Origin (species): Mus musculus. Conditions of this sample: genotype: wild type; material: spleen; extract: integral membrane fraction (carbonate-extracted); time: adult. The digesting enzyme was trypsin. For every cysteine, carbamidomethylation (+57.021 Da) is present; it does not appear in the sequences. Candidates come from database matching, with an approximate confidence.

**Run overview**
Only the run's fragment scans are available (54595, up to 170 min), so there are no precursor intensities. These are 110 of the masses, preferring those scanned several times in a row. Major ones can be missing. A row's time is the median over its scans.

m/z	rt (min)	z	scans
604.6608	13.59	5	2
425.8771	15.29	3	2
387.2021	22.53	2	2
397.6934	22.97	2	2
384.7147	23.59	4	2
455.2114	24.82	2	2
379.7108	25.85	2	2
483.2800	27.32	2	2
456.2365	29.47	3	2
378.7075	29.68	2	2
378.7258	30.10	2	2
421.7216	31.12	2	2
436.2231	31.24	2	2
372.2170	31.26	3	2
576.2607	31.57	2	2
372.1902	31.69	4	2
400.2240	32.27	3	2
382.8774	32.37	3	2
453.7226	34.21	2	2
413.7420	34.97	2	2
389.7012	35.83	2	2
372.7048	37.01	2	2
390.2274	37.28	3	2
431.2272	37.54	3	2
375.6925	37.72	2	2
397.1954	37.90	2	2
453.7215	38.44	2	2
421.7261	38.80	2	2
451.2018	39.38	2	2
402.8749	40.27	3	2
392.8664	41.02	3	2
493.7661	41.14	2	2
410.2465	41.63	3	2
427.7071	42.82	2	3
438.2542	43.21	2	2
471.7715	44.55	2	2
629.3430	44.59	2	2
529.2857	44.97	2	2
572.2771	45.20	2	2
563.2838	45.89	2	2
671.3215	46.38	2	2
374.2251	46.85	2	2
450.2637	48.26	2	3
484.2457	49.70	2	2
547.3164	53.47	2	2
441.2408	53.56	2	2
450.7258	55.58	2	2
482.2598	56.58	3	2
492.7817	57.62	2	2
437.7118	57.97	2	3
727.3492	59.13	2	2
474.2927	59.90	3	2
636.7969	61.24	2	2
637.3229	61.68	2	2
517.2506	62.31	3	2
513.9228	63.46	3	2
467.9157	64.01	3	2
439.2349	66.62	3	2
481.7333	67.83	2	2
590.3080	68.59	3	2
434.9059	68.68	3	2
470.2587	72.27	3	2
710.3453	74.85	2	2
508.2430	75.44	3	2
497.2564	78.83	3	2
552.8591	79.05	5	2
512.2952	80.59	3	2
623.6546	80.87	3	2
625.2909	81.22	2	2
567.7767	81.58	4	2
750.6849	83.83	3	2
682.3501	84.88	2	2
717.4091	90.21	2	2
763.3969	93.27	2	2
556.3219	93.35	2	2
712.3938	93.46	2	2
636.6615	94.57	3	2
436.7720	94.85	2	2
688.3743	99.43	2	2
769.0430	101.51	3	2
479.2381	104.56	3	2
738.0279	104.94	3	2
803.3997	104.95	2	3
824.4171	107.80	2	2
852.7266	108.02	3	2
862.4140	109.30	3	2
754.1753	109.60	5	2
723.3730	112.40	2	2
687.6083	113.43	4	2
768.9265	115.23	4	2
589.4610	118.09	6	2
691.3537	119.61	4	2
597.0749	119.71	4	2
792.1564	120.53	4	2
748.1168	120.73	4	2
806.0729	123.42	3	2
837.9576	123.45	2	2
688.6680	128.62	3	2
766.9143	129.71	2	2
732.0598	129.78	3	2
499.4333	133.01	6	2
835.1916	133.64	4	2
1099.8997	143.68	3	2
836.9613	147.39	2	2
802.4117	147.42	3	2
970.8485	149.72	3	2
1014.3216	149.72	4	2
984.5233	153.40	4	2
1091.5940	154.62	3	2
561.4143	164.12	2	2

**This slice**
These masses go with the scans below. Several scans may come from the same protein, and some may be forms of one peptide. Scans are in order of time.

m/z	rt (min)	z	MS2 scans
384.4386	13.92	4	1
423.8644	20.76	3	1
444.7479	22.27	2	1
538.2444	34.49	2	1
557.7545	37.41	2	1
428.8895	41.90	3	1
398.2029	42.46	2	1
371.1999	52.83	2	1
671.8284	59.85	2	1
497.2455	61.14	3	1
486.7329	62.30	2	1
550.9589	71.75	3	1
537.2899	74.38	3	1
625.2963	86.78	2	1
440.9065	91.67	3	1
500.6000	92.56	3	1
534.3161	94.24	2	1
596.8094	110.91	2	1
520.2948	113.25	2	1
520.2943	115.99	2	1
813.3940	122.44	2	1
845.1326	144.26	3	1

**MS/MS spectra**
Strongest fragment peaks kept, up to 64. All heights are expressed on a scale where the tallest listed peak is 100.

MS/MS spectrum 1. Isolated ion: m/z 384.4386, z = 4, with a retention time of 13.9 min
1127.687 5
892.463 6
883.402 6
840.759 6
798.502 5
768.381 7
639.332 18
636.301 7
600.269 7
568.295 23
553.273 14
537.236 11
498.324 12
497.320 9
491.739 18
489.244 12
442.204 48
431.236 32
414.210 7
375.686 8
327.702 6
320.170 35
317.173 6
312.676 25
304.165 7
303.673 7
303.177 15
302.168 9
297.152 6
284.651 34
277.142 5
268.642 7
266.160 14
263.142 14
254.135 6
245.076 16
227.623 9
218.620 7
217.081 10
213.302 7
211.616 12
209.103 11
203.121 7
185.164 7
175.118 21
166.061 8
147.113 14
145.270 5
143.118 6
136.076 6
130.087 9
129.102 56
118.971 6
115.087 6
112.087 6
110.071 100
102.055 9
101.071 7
Potential peptides:
1) HKSEAVDEAHQQR | 99%
Peak assignments:
  101.071 imm Q
  102.055 imm E
  110.071 imm H
  112.087 imm R-NH3
  175.118 y1
  209.103 int(AH)
  217.081 int(SE)
  245.076 int(DE)
  266.160 b2
  277.142 b5(2+)
  284.651 y4(2+)
  303.177 y2
  320.170 y5(2+)
  375.686 y6-H2O(2+)
  414.210 y3-NH3
  431.236 y3
  442.204 y7(2+)
  491.739 y8(2+)
  553.273 b5
  568.295 y4
  639.332 y5
  768.381 y6
  883.402 y7

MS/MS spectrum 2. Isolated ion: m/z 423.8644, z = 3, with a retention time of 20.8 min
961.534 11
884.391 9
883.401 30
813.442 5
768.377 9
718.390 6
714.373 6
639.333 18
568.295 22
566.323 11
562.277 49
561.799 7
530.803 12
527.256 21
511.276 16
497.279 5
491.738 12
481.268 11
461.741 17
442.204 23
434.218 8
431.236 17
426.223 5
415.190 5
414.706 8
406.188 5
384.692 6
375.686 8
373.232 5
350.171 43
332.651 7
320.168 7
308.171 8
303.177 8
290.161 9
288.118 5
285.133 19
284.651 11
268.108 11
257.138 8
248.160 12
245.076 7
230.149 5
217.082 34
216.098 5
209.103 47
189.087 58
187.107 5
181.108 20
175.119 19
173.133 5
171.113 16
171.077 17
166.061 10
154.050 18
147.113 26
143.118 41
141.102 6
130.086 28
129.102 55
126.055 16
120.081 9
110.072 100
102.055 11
Compared with scan 1, the neutral mass is about 265.15 Da lighter. Shared peaks include that scan's y4, y4(2+), y5, y5(2+), y6, y7, y7(2+) and y8(2+). Moved by the same mass: that scan's b5 to 288.118 (b3 here).
Potential peptides:
1) SEAVDEAHQQR | 99%
Peak assignments:
  102.055 imm E
  110.072 imm H
  175.119 y1
  189.087 a2
  217.082 b2
  284.651 y4(2+)
  288.118 b3
  303.177 y2
  320.168 y5(2+)
  375.686 y6-H2O(2+)
  384.692 y6(2+)
  431.236 y3
  442.204 y7(2+)
  491.738 y8(2+)
  527.256 y9(2+)
  568.295 y4
  639.333 y5
  768.377 y6
  883.401 y7

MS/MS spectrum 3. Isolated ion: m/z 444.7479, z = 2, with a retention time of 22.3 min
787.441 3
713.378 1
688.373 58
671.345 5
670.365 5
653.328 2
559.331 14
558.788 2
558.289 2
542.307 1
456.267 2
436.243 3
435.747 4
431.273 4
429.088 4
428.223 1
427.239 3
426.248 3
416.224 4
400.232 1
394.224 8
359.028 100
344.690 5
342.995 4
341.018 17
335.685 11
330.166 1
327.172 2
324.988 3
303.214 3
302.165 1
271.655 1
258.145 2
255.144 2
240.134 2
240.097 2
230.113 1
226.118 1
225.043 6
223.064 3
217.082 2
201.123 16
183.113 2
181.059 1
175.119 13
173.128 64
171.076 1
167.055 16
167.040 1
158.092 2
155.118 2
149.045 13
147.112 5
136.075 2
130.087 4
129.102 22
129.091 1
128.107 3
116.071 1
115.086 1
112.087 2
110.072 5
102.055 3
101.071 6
Potential peptides:
1) TVEQQKR | 99%
Peak assignments:
  101.071 imm Q
  102.055 imm E
  112.087 imm R-NH3
  158.092 y1-NH3
  173.128 a2
  175.119 y1
  183.113 b2-H2O
  201.123 b2
  271.655 y4-NH3(2+)
  303.214 y2
  330.166 b3
  335.685 y5-H2O(2+)
  344.690 y5(2+)
  394.224 y6(2+)
  431.273 y3
  435.747 precursor-H2O(2+)
  542.307 y4-NH3
  559.331 y4
  670.365 y5-H2O
  671.345 y5-NH3
  688.373 y5
  787.441 y6

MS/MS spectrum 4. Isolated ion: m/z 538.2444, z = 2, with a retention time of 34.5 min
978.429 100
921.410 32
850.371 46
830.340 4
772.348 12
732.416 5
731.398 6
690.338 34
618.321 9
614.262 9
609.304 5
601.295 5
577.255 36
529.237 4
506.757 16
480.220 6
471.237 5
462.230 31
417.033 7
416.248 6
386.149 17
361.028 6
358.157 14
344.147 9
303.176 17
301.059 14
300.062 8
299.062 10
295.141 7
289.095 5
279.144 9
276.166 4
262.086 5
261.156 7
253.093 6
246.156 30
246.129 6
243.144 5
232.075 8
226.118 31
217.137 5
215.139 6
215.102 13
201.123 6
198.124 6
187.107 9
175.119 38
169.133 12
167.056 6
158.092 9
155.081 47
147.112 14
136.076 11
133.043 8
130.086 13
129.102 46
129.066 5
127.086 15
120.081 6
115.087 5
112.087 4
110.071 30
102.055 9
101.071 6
Potential peptides:
1) PGACIDSEAR | 99%
Peak assignments:
  101.071 int(GA-CO)
  102.055 imm E
  112.087 imm R-NH3
  127.086 a2
  129.066 int(GA)
  133.043 imm C(cam)
  155.081 b2
  158.092 y1-NH3
  175.119 y1
  198.124 a3
  226.118 b3
  232.075 int(AC)
  246.156 y2
  289.095 int(GAC)
  386.149 b4
  462.230 y4
  529.237 precursor-H2O(2+)
  577.255 y5
  614.262 b6
  690.338 y6
  830.340 b8
  850.371 y7
  921.410 y8
  978.429 y9

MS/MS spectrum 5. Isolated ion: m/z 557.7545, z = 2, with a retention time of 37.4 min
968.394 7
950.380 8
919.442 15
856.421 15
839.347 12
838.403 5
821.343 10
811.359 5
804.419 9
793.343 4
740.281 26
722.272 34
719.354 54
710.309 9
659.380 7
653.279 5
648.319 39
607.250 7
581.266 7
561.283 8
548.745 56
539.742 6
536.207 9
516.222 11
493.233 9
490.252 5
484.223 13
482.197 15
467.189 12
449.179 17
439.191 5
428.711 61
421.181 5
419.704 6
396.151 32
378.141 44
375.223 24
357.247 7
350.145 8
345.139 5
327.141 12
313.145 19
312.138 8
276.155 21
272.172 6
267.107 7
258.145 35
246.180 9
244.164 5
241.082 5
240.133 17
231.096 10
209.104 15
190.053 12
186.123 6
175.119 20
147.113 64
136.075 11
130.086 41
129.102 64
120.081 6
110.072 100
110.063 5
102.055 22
Potential peptides:
1) EEHASADVEK | 99%
Peak assignments:
  102.055 a1
  110.072 imm H
  129.102 y1-H2O
  130.086 y1-NH3
  147.113 y1
  209.104 int(HA)
  231.096 a2
  241.082 b2-H2O
  258.145 y2-H2O
  267.107 int(EH)
  276.155 y2
  345.139 int(ASAD)
  375.223 y3
  378.141 b3-H2O
  396.151 b3
  419.704 y8-H2O(2+)
  428.711 y8(2+)
  439.191 a4
  449.179 b4-H2O
  467.189 b4
  484.223 y9-H2O(2+)
  490.252 y4
  493.233 y9(2+)
  536.207 b5-H2O
  548.745 precursor-H2O(2+)
  561.283 y5
  607.250 b6-H2O
  648.319 y6
  719.354 y7
  722.272 b7-H2O
  740.281 b7
  811.359 a8
  821.343 b8-H2O
  838.403 y8-H2O
  839.347 b8
  856.421 y8
  950.380 b9-H2O
  968.394 b9

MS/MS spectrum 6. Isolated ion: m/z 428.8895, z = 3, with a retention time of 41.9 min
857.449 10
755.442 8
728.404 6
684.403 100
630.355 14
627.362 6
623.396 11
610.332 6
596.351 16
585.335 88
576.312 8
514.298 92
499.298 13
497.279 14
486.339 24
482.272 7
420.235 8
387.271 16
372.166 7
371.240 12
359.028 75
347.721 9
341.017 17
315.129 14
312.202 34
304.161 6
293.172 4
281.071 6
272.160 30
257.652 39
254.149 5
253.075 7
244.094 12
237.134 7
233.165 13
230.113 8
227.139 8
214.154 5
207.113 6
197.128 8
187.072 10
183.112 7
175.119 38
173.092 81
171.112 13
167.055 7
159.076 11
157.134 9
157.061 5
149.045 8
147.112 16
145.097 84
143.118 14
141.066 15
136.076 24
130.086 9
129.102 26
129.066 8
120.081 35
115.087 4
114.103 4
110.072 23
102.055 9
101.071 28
Potential peptides: unassigned
Part of the spectrum fits: TAVAPIER (2+, m/z 428.75): b2 173.092, y1 175.119, b3 272.160, y2 304.161, y4 514.298, y5 585.335, y6 684.403, y7 755.442

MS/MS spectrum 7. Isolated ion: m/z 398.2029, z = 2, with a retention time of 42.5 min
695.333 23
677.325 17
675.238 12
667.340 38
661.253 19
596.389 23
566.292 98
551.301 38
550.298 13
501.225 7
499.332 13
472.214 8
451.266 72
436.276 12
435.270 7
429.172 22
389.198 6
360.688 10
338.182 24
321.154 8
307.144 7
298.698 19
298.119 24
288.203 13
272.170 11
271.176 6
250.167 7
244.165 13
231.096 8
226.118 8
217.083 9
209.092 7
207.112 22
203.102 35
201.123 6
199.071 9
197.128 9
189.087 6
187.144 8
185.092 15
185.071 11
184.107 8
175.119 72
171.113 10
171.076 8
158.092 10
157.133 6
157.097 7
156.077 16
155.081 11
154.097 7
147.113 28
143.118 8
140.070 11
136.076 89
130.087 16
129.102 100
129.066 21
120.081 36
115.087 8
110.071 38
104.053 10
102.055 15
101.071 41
Potential peptides:
1) GATDLYR | 98%
Peak assignments:
  101.071 a2
  129.066 b2
  136.076 imm Y
  158.092 y1-NH3
  175.119 y1
  321.154 y2-NH3
  338.182 y2
  360.688 y6-H2O(2+)
  389.198 precursor-H2O(2+)
  451.266 y3
  566.292 y4
  667.340 y5

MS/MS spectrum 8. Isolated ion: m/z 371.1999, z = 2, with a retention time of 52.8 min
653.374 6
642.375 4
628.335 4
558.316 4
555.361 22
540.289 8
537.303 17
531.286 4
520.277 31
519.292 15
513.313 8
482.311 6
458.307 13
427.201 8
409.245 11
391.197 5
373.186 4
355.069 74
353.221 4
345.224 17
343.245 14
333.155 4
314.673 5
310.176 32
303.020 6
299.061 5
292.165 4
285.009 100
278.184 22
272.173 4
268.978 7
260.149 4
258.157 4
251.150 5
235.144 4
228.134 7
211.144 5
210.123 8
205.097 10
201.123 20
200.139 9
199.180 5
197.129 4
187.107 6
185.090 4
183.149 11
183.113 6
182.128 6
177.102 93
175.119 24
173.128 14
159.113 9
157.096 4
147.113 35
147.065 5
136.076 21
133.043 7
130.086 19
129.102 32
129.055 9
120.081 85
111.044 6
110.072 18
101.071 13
Potential peptides: no confident match

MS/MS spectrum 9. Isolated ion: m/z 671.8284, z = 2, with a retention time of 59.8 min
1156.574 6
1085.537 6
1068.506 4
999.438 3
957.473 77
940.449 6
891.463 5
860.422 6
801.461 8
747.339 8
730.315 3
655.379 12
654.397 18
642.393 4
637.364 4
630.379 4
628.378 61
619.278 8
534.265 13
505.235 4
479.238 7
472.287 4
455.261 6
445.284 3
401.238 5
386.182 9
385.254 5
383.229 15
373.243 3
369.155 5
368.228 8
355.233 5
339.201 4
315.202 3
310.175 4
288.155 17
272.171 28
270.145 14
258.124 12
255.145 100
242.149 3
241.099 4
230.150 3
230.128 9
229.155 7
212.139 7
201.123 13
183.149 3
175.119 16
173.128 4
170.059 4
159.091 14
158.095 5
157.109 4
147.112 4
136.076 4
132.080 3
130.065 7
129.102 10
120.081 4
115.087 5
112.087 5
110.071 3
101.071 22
Potential peptides:
1) WAQPLQNTDNR | 99%
Peak assignments:
  101.071 imm Q
  112.087 imm R-NH3
  157.109 y1-H2O
  158.095 y1-NH3
  159.091 imm W
  175.119 y1
  230.128 a2
  258.124 b2
  339.201 int(QPL)
  369.155 b3-NH3
  386.182 b3
  479.238 y8(2+)
  505.235 y4
  534.265 y9-H2O(2+)
  619.278 y5
  730.315 y6-NH3
  747.339 y6
  860.422 y7
  940.449 y8-NH3
  957.473 y8
  1068.506 y9-NH3
  1085.537 y9
  1156.574 y10

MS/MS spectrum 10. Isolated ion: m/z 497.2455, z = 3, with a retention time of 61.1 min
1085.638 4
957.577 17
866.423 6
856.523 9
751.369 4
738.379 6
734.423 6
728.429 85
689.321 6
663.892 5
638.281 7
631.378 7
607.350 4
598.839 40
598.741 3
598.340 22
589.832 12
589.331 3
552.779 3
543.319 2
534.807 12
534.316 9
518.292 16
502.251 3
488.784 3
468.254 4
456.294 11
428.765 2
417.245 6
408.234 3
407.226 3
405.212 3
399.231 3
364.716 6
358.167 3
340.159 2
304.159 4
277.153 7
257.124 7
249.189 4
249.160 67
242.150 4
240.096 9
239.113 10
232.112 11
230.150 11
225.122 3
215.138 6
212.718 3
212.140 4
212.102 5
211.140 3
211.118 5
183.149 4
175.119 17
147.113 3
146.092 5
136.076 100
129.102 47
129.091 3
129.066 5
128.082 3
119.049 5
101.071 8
Potential peptides: no reliable match
Part of the spectrum fits: YIQQTKPLTLER (3+, m/z 497.28): y1 175.119, b2 277.153, y2 304.159, b3 405.212, y3 417.245, y4 518.292, y5 631.378, y6 728.429, y7 856.523, y8 957.577, y9 1085.638

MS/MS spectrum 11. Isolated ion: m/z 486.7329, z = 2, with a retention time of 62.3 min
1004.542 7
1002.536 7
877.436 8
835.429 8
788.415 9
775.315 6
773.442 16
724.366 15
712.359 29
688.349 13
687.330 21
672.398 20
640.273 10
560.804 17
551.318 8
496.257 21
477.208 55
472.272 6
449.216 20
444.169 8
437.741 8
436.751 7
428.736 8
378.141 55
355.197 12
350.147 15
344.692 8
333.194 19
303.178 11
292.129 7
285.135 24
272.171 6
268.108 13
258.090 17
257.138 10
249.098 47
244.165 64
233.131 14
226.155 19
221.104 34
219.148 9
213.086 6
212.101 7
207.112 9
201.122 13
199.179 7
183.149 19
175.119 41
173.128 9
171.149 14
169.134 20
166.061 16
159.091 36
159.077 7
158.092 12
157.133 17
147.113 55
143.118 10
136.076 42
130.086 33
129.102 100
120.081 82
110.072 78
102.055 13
Potential peptides:
1) (-17.03)-QHEVYWK | 99%
Peak assignments:
  102.055 imm E
  110.072 imm H
  129.102 y1-H2O
  130.086 y1-NH3
  136.076 imm Y
  147.113 y1
  159.091 imm W
  221.104 a2
  249.098 b2
  333.194 y2
  350.147 a3
  378.141 b3
  449.216 a4
  477.208 b4
  496.257 y3
  640.273 b5
  724.366 y5

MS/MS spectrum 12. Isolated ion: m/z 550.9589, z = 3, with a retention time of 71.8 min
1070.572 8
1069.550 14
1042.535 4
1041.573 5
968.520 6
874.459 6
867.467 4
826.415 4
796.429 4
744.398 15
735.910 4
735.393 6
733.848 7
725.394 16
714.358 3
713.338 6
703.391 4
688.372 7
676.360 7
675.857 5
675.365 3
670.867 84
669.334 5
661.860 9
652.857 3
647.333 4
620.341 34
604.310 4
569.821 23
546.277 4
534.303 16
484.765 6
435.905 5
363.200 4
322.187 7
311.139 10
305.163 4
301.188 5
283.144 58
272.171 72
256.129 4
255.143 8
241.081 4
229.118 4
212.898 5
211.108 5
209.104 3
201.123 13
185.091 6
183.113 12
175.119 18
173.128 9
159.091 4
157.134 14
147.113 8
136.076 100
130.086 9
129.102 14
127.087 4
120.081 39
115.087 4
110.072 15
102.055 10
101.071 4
Potential peptides:
1) YFTTAVSRPGLGEPR | 99%
Peak assignments:
  102.055 imm E
  120.081 imm F
  136.076 imm Y
  175.119 y1
  255.143 y2-NH3
  272.171 y2
  283.144 a2
  311.139 b2
  363.200 y7(2+)
  484.765 y9(2+)
  534.303 y10(2+)
  569.821 y11(2+)
  620.341 y12(2+)
  661.860 y13-H2O(2+)
  670.867 y13(2+)
  725.394 y7
  735.393 y14-H2O(2+)
  744.398 y14(2+)
  968.520 y9

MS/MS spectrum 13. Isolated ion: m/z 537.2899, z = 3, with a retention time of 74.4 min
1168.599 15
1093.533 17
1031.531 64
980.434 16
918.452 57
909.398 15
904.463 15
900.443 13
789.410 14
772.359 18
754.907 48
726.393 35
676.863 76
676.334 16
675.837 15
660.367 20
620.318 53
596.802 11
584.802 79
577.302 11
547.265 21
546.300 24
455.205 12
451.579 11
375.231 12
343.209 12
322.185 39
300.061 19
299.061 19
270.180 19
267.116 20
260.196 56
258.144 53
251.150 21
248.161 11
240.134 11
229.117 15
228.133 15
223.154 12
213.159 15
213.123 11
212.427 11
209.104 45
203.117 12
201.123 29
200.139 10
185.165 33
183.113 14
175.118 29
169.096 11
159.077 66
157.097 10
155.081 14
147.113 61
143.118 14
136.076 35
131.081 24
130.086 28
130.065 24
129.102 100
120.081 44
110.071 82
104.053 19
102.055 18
Potential peptides:
1) TGVLAHLEEERDLK | 99%
Peak assignments:
  102.055 imm E
  110.071 imm H
  129.102 y1-H2O
  130.086 y1-NH3
  131.081 a2
  147.113 y1
  157.097 int(GV)
  159.077 b2
  185.165 int(VL-CO)
  201.123 int(DL-CO)
  209.104 int(AH)
  213.159 int(VL)
  223.154 int(HL-CO)
  229.117 int(DL)
  240.134 b3-H2O
  251.150 int(HL)
  258.144 b3
  260.196 y2
  270.180 int(GVL)
  322.185 int(LAH)
  451.579 y11(3+)
  584.802 y9(2+)
  620.318 y10(2+)
  660.367 y5
  675.837 b12(2+)
  676.334 b12(2+) M+1
  676.863 y11(2+)
  726.393 y12(2+)
  754.907 y13(2+)
  789.410 y6
  900.443 y7-H2O
  918.452 y7
  1031.531 y8
  1168.599 y9

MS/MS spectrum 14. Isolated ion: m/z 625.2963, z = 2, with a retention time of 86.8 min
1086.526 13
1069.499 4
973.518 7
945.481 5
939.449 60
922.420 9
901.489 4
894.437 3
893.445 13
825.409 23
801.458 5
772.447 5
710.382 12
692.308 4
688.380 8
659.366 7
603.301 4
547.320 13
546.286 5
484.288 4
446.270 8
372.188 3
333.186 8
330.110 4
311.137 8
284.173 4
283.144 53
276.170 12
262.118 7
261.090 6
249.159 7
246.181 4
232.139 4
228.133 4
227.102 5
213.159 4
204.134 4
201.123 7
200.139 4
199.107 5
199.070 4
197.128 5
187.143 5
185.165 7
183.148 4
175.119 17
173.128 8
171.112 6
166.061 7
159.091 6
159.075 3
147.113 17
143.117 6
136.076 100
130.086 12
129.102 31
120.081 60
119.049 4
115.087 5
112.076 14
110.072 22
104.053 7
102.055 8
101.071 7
Potential peptides:
1) YFNS(+27.99)YTLTGR | 90%
Peak assignments:
  120.081 imm F
  136.076 imm Y
  159.075 int(TG)
  175.119 y1
  232.139 y2
  262.118 int(FN)
  283.144 a2
  311.137 b2
  333.186 y3
  446.270 y4
  547.320 y5
  710.382 y6
  825.409 y7
  922.420 y8-NH3
  939.449 y8
  1069.499 y9-NH3
  1086.526 y9

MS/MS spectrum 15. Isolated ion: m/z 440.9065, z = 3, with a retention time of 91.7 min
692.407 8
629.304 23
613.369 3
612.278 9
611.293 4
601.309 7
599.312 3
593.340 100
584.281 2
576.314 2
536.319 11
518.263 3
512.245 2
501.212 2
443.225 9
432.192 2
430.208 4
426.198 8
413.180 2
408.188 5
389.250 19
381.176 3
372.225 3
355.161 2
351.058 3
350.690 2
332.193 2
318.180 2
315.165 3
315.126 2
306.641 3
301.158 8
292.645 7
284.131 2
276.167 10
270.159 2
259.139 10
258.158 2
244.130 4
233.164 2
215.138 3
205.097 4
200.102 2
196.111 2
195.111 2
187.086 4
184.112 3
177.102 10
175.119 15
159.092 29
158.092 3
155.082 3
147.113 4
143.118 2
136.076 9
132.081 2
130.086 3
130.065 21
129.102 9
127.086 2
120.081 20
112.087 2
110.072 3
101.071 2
Potential peptides:
1) KDAQWVGFITR | 99%
Peak assignments:
  101.071 imm Q
  112.087 imm R-NH3
  120.081 imm F
  158.092 y1-NH3
  159.092 imm W
  175.119 y1
  177.102 int(GF-CO)
  200.102 int(AQ)
  205.097 int(GF)
  215.138 int(IT)
  244.130 b2
  258.158 y2-H2O
  259.139 y2-NH3
  276.167 y2
  306.641 b5-NH3(2+)
  315.165 b3
  318.180 int(GFI)
  372.225 y3-NH3
  389.250 y3
  426.198 b4-NH3
  443.225 b4
  501.212 int(DAQW)
  536.319 y4
  576.314 y5-NH3
  593.340 y5
  601.309 a5
  611.293 b5-H2O
  612.278 b5-NH3
  629.304 b5
  692.407 y6

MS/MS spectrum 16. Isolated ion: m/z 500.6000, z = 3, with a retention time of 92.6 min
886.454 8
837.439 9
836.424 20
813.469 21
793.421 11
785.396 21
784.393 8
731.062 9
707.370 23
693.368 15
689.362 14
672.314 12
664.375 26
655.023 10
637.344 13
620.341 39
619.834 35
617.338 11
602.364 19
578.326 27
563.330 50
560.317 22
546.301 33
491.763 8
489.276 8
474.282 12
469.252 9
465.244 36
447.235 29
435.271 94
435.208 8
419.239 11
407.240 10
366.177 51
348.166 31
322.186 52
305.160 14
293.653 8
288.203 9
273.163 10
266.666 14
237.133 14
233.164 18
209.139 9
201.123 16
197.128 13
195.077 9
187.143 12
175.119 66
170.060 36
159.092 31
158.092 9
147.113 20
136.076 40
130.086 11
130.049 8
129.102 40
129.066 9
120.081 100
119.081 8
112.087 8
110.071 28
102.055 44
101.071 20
Potential peptides:
1) EVHVIEETQLFR | 99%
Peak assignments:
  101.071 imm Q
  102.055 a1
  110.071 imm H
  112.087 imm R-NH3
  120.081 imm F
  158.092 y1-NH3
  175.119 y1
  201.123 a2
  209.139 int(VH-CO)
  237.133 int(VH)
  305.160 y2-NH3
  322.186 y2
  348.166 b3-H2O
  366.177 b3
  435.271 y3
  447.235 b4-H2O
  465.244 b4
  546.301 y4-NH3
  560.317 b5-H2O
  563.330 y4
  578.326 b5
  664.375 y5
  689.362 b6-H2O
  707.370 b6
  793.421 y6
  836.424 b7

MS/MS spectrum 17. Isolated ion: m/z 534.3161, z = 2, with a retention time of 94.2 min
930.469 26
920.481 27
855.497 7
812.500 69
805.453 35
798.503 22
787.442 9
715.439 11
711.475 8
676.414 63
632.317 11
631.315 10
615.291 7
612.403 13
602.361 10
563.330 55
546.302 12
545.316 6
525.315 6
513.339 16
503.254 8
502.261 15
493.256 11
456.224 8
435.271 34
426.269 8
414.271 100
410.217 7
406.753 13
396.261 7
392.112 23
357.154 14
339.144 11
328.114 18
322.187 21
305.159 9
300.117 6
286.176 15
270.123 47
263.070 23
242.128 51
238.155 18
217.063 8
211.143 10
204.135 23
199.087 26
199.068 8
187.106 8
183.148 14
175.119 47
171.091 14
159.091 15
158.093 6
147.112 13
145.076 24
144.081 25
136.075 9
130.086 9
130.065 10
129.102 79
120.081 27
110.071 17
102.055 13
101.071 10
Potential peptides:
1) (+27.99)-WAAVVVPLGK | 90%
Peak assignments:
  129.102 y1-H2O
  130.086 y1-NH3
  147.112 y1
  159.091 imm W
  187.106 y2-NH3
  204.135 y2
  339.144 b3-H2O
  357.154 b3
  396.261 y4-H2O
  414.271 y4
  456.224 b4
  513.339 y5
  525.315 precursor-H2O(2+)
  612.403 y6
  711.475 y7

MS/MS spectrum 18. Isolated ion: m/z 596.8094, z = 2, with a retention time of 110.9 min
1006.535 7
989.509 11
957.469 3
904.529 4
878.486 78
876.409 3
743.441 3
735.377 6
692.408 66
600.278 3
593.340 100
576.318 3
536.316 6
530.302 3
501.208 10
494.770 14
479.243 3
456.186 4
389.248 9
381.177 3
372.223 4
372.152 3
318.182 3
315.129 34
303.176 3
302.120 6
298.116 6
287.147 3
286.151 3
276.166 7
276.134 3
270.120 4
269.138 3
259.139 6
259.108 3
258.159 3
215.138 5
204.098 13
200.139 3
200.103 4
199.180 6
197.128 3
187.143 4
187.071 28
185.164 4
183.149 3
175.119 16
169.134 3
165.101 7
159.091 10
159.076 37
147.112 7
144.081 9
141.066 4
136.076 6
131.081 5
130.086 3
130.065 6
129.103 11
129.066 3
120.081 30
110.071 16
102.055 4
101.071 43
Compared with scan 15, this peptide measures about 128.09 Da lighter. Shared peaks include scan 15's y1, y2, y3, y4, y5 and y6. Shifted by that mass: scan 15's b3 to 187.071 (b2 here), b4 to 315.129 (b3 here), b5 to 501.208 (b4 here).
Potential peptides:
1) DAQWVGFITR | 99%
Peak assignments:
  101.071 imm Q
  120.081 imm F
  159.076 a2
  159.091 imm W
  175.119 y1
  187.071 b2
  187.143 int(IT-CO)
  197.128 int(IT-H2O)
  200.103 int(AQ)
  215.138 int(IT)
  258.159 y2-H2O
  259.139 y2-NH3
  276.166 y2
  315.129 b3
  318.182 int(GFI)
  372.223 y3-NH3
  389.248 y3
  494.770 y8-H2O(2+)
  501.208 b4
  536.316 y4
  576.318 y5-NH3
  593.340 y5
  600.278 b5
  692.408 y6
  878.486 y7
  989.509 y8-NH3
  1006.535 y8

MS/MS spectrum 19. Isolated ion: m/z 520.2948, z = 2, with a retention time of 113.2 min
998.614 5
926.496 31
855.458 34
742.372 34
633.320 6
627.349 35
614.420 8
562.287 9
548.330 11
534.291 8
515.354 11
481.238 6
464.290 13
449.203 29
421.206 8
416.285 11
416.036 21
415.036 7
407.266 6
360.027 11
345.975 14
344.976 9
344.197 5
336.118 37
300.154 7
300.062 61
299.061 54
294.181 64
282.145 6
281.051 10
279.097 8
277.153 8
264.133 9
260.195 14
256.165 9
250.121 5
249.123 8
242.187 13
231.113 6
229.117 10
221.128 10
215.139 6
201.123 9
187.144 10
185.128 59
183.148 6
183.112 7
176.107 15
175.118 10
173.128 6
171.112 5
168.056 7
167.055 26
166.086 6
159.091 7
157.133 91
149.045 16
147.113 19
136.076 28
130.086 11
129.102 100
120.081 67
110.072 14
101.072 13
Potential peptides:
1) LAIDYGIKF | 50%
2) LALDYGIKF | 50%
Peak assignments (first sequence):
  120.081 imm F
  136.076 imm Y
  157.133 a2
  166.086 y1
  171.112 int(GI)
  185.128 b2
  201.123 int(ID-CO)
  229.117 int(ID)
  242.187 int(IK)
  277.153 y2-NH3
  279.097 int(DY)
  294.181 y2
  300.154 int(AID)
  336.118 int(DYG)
  407.266 y3
  449.203 int(IDYG)
  464.290 y4
  627.349 y5
  633.320 b6
  742.372 y6
  855.458 y7
  926.496 y8

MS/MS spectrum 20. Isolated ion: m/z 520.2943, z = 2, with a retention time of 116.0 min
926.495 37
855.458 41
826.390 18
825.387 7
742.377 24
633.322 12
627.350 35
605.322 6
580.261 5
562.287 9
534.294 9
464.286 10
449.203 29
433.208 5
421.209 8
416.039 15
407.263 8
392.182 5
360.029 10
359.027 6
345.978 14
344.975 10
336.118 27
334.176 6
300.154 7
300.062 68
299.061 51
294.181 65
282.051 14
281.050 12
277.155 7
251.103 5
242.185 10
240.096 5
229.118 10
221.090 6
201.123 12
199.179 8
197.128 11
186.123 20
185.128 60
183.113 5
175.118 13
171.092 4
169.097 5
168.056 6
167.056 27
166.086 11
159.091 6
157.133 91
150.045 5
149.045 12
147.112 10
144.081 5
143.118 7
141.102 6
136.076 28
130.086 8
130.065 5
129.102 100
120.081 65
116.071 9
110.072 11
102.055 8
Potential peptides:
1) LAIDYGIKF | 50%
2) LALDYGIKF | 50%
Peak assignments (first sequence):
  120.081 imm F
  136.076 imm Y
  157.133 a2
  166.086 y1
  185.128 b2
  201.123 int(ID-CO)
  221.090 int(YG)
  229.118 int(ID)
  242.185 int(IK)
  277.155 y2-NH3
  294.181 y2
  300.154 int(AID)
  334.176 int(YGI)
  336.118 int(DYG)
  392.182 int(IDY)
  407.263 y3
  449.203 int(IDYG)
  464.286 y4
  627.350 y5
  633.322 b6
  742.377 y6
  855.458 y7
  926.495 y8

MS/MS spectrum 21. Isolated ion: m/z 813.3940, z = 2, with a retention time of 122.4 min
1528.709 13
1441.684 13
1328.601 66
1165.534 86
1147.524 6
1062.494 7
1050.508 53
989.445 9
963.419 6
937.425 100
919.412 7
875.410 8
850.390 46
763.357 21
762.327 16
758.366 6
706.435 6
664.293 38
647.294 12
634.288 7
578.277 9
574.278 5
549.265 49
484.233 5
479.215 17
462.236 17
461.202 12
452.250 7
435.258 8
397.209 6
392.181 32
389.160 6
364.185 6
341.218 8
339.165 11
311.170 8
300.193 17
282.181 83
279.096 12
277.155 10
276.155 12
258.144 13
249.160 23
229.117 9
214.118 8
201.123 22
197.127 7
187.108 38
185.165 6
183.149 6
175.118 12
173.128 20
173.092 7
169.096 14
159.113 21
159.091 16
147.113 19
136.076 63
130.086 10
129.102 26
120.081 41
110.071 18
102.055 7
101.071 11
Potential peptides: no reliable match

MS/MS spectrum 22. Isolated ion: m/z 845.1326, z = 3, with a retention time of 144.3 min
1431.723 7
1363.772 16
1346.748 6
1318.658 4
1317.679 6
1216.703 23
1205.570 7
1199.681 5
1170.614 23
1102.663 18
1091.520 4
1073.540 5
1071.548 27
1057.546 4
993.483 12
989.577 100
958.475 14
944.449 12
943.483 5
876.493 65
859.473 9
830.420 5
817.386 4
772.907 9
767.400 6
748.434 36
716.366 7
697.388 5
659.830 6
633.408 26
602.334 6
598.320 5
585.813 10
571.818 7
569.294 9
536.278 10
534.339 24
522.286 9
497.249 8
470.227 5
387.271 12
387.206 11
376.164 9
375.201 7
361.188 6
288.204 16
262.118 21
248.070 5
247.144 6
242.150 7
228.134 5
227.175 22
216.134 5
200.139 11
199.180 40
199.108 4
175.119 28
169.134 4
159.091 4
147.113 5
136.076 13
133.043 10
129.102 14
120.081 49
Potential peptides:
1) LICSKPDSGLVFNILQDVFVLR | 99%
Peak assignments:
  120.081 imm F
  133.043 imm C(cam)
  175.119 y1
  199.180 a2
  200.139 int(NI-CO)
  216.134 int(SK)
  227.175 b2
  228.134 int(NI)
  242.150 int(LQ)
  247.144 int(VF)
  248.070 int(CS)
  262.118 int(FN)
  288.204 y2
  361.188 int(VFN)
  375.201 int(FNI)
  376.164 int(CSK)
  387.206 b3
  387.271 y3
  470.227 int(PDSGL)
  534.339 y4
  536.278 b10(2+)
  569.294 int(PDSGLV)
  585.813 b11(2+)
  602.334 b5
  633.408 y5
  716.366 b13(2+)
  748.434 y6
  772.907 b14(2+)
  859.473 y7-NH3
  876.493 y7
  989.577 y8
  1071.548 b10
  1102.663 y9
  1170.614 b11
  1199.681 y10-NH3
  1216.703 y10
  1317.679 b12
  1346.748 y11-NH3
  1363.772 y11
  1431.723 b13

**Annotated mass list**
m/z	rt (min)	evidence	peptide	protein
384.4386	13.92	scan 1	HKSEAVDEAHQQR	H2-T23
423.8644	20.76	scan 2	SEAVDEAHQQR	H2-T23
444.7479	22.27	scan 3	TVEQQKR	Rab8a
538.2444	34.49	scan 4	PGACIDSEAR	Sema4d
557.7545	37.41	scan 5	EEHASADVEK	Rab8a
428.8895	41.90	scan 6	unknown	-
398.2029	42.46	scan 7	GATDLYR	Hs2st1
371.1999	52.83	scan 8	unknown	-
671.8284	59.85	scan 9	WAQPLQNTDNR	Ehd4
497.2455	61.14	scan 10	unknown	-
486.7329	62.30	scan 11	(-17.03)-QHEVYWK	Sema4d
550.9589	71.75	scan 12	YFTTAVSRPGLGEPR	H2-T23
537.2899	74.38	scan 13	TGVLAHLEEERDLK	Myh11
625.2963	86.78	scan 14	YFNS(+27.99)YTLTGR	Atp5mk
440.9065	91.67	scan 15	KDAQWVGFITR	Asah1
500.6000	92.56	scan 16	EVHVIEETQLFR	Sema4d
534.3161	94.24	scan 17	(+27.99)-WAAVVVPLGK	H2-T23 (or a close relative)
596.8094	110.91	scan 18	DAQWVGFITR	Asah1
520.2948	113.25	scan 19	LAIDYGIKF (I or L uncertain)	Rab8a (or a close relative)
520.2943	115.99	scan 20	LAIDYGIKF (I or L uncertain)	Rab8a (or a close relative)
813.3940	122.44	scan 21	unknown	-
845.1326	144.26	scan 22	LICSKPDSGLVFNILQDVFVLR	Sema4d

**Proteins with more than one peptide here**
- Scans 1, 2, 12 and 17: 4 peptides of H-2 class I histocompatibility antigen, D-37 alpha chain (H2-T23, P06339). These scans cover residues 27-41, 165-177 and 264-273 of its 357 residues. 1 of the peptides could also come from a close relative.
- Scans 3, 5, 19 and 20: 3 peptides of Ras-related protein Rab-8A (Rab8a, P55258). These scans cover residues 107-116, 139-147 and 192-198 of its 207 residues. 1 of the peptides could also come from a close relative.
- Scans 4, 11, 16 and 22: 4 peptides of Semaphorin-4D (Sema4d, O09126). These scans cover residues 82-88, 279-300, 367-376 and 457-468 of its 861 residues.
- Scans 15 and 18: 2 peptides of Acid ceramidase (Asah1, Q9WV54). These scans cover residues 243-253 of its 394 residues.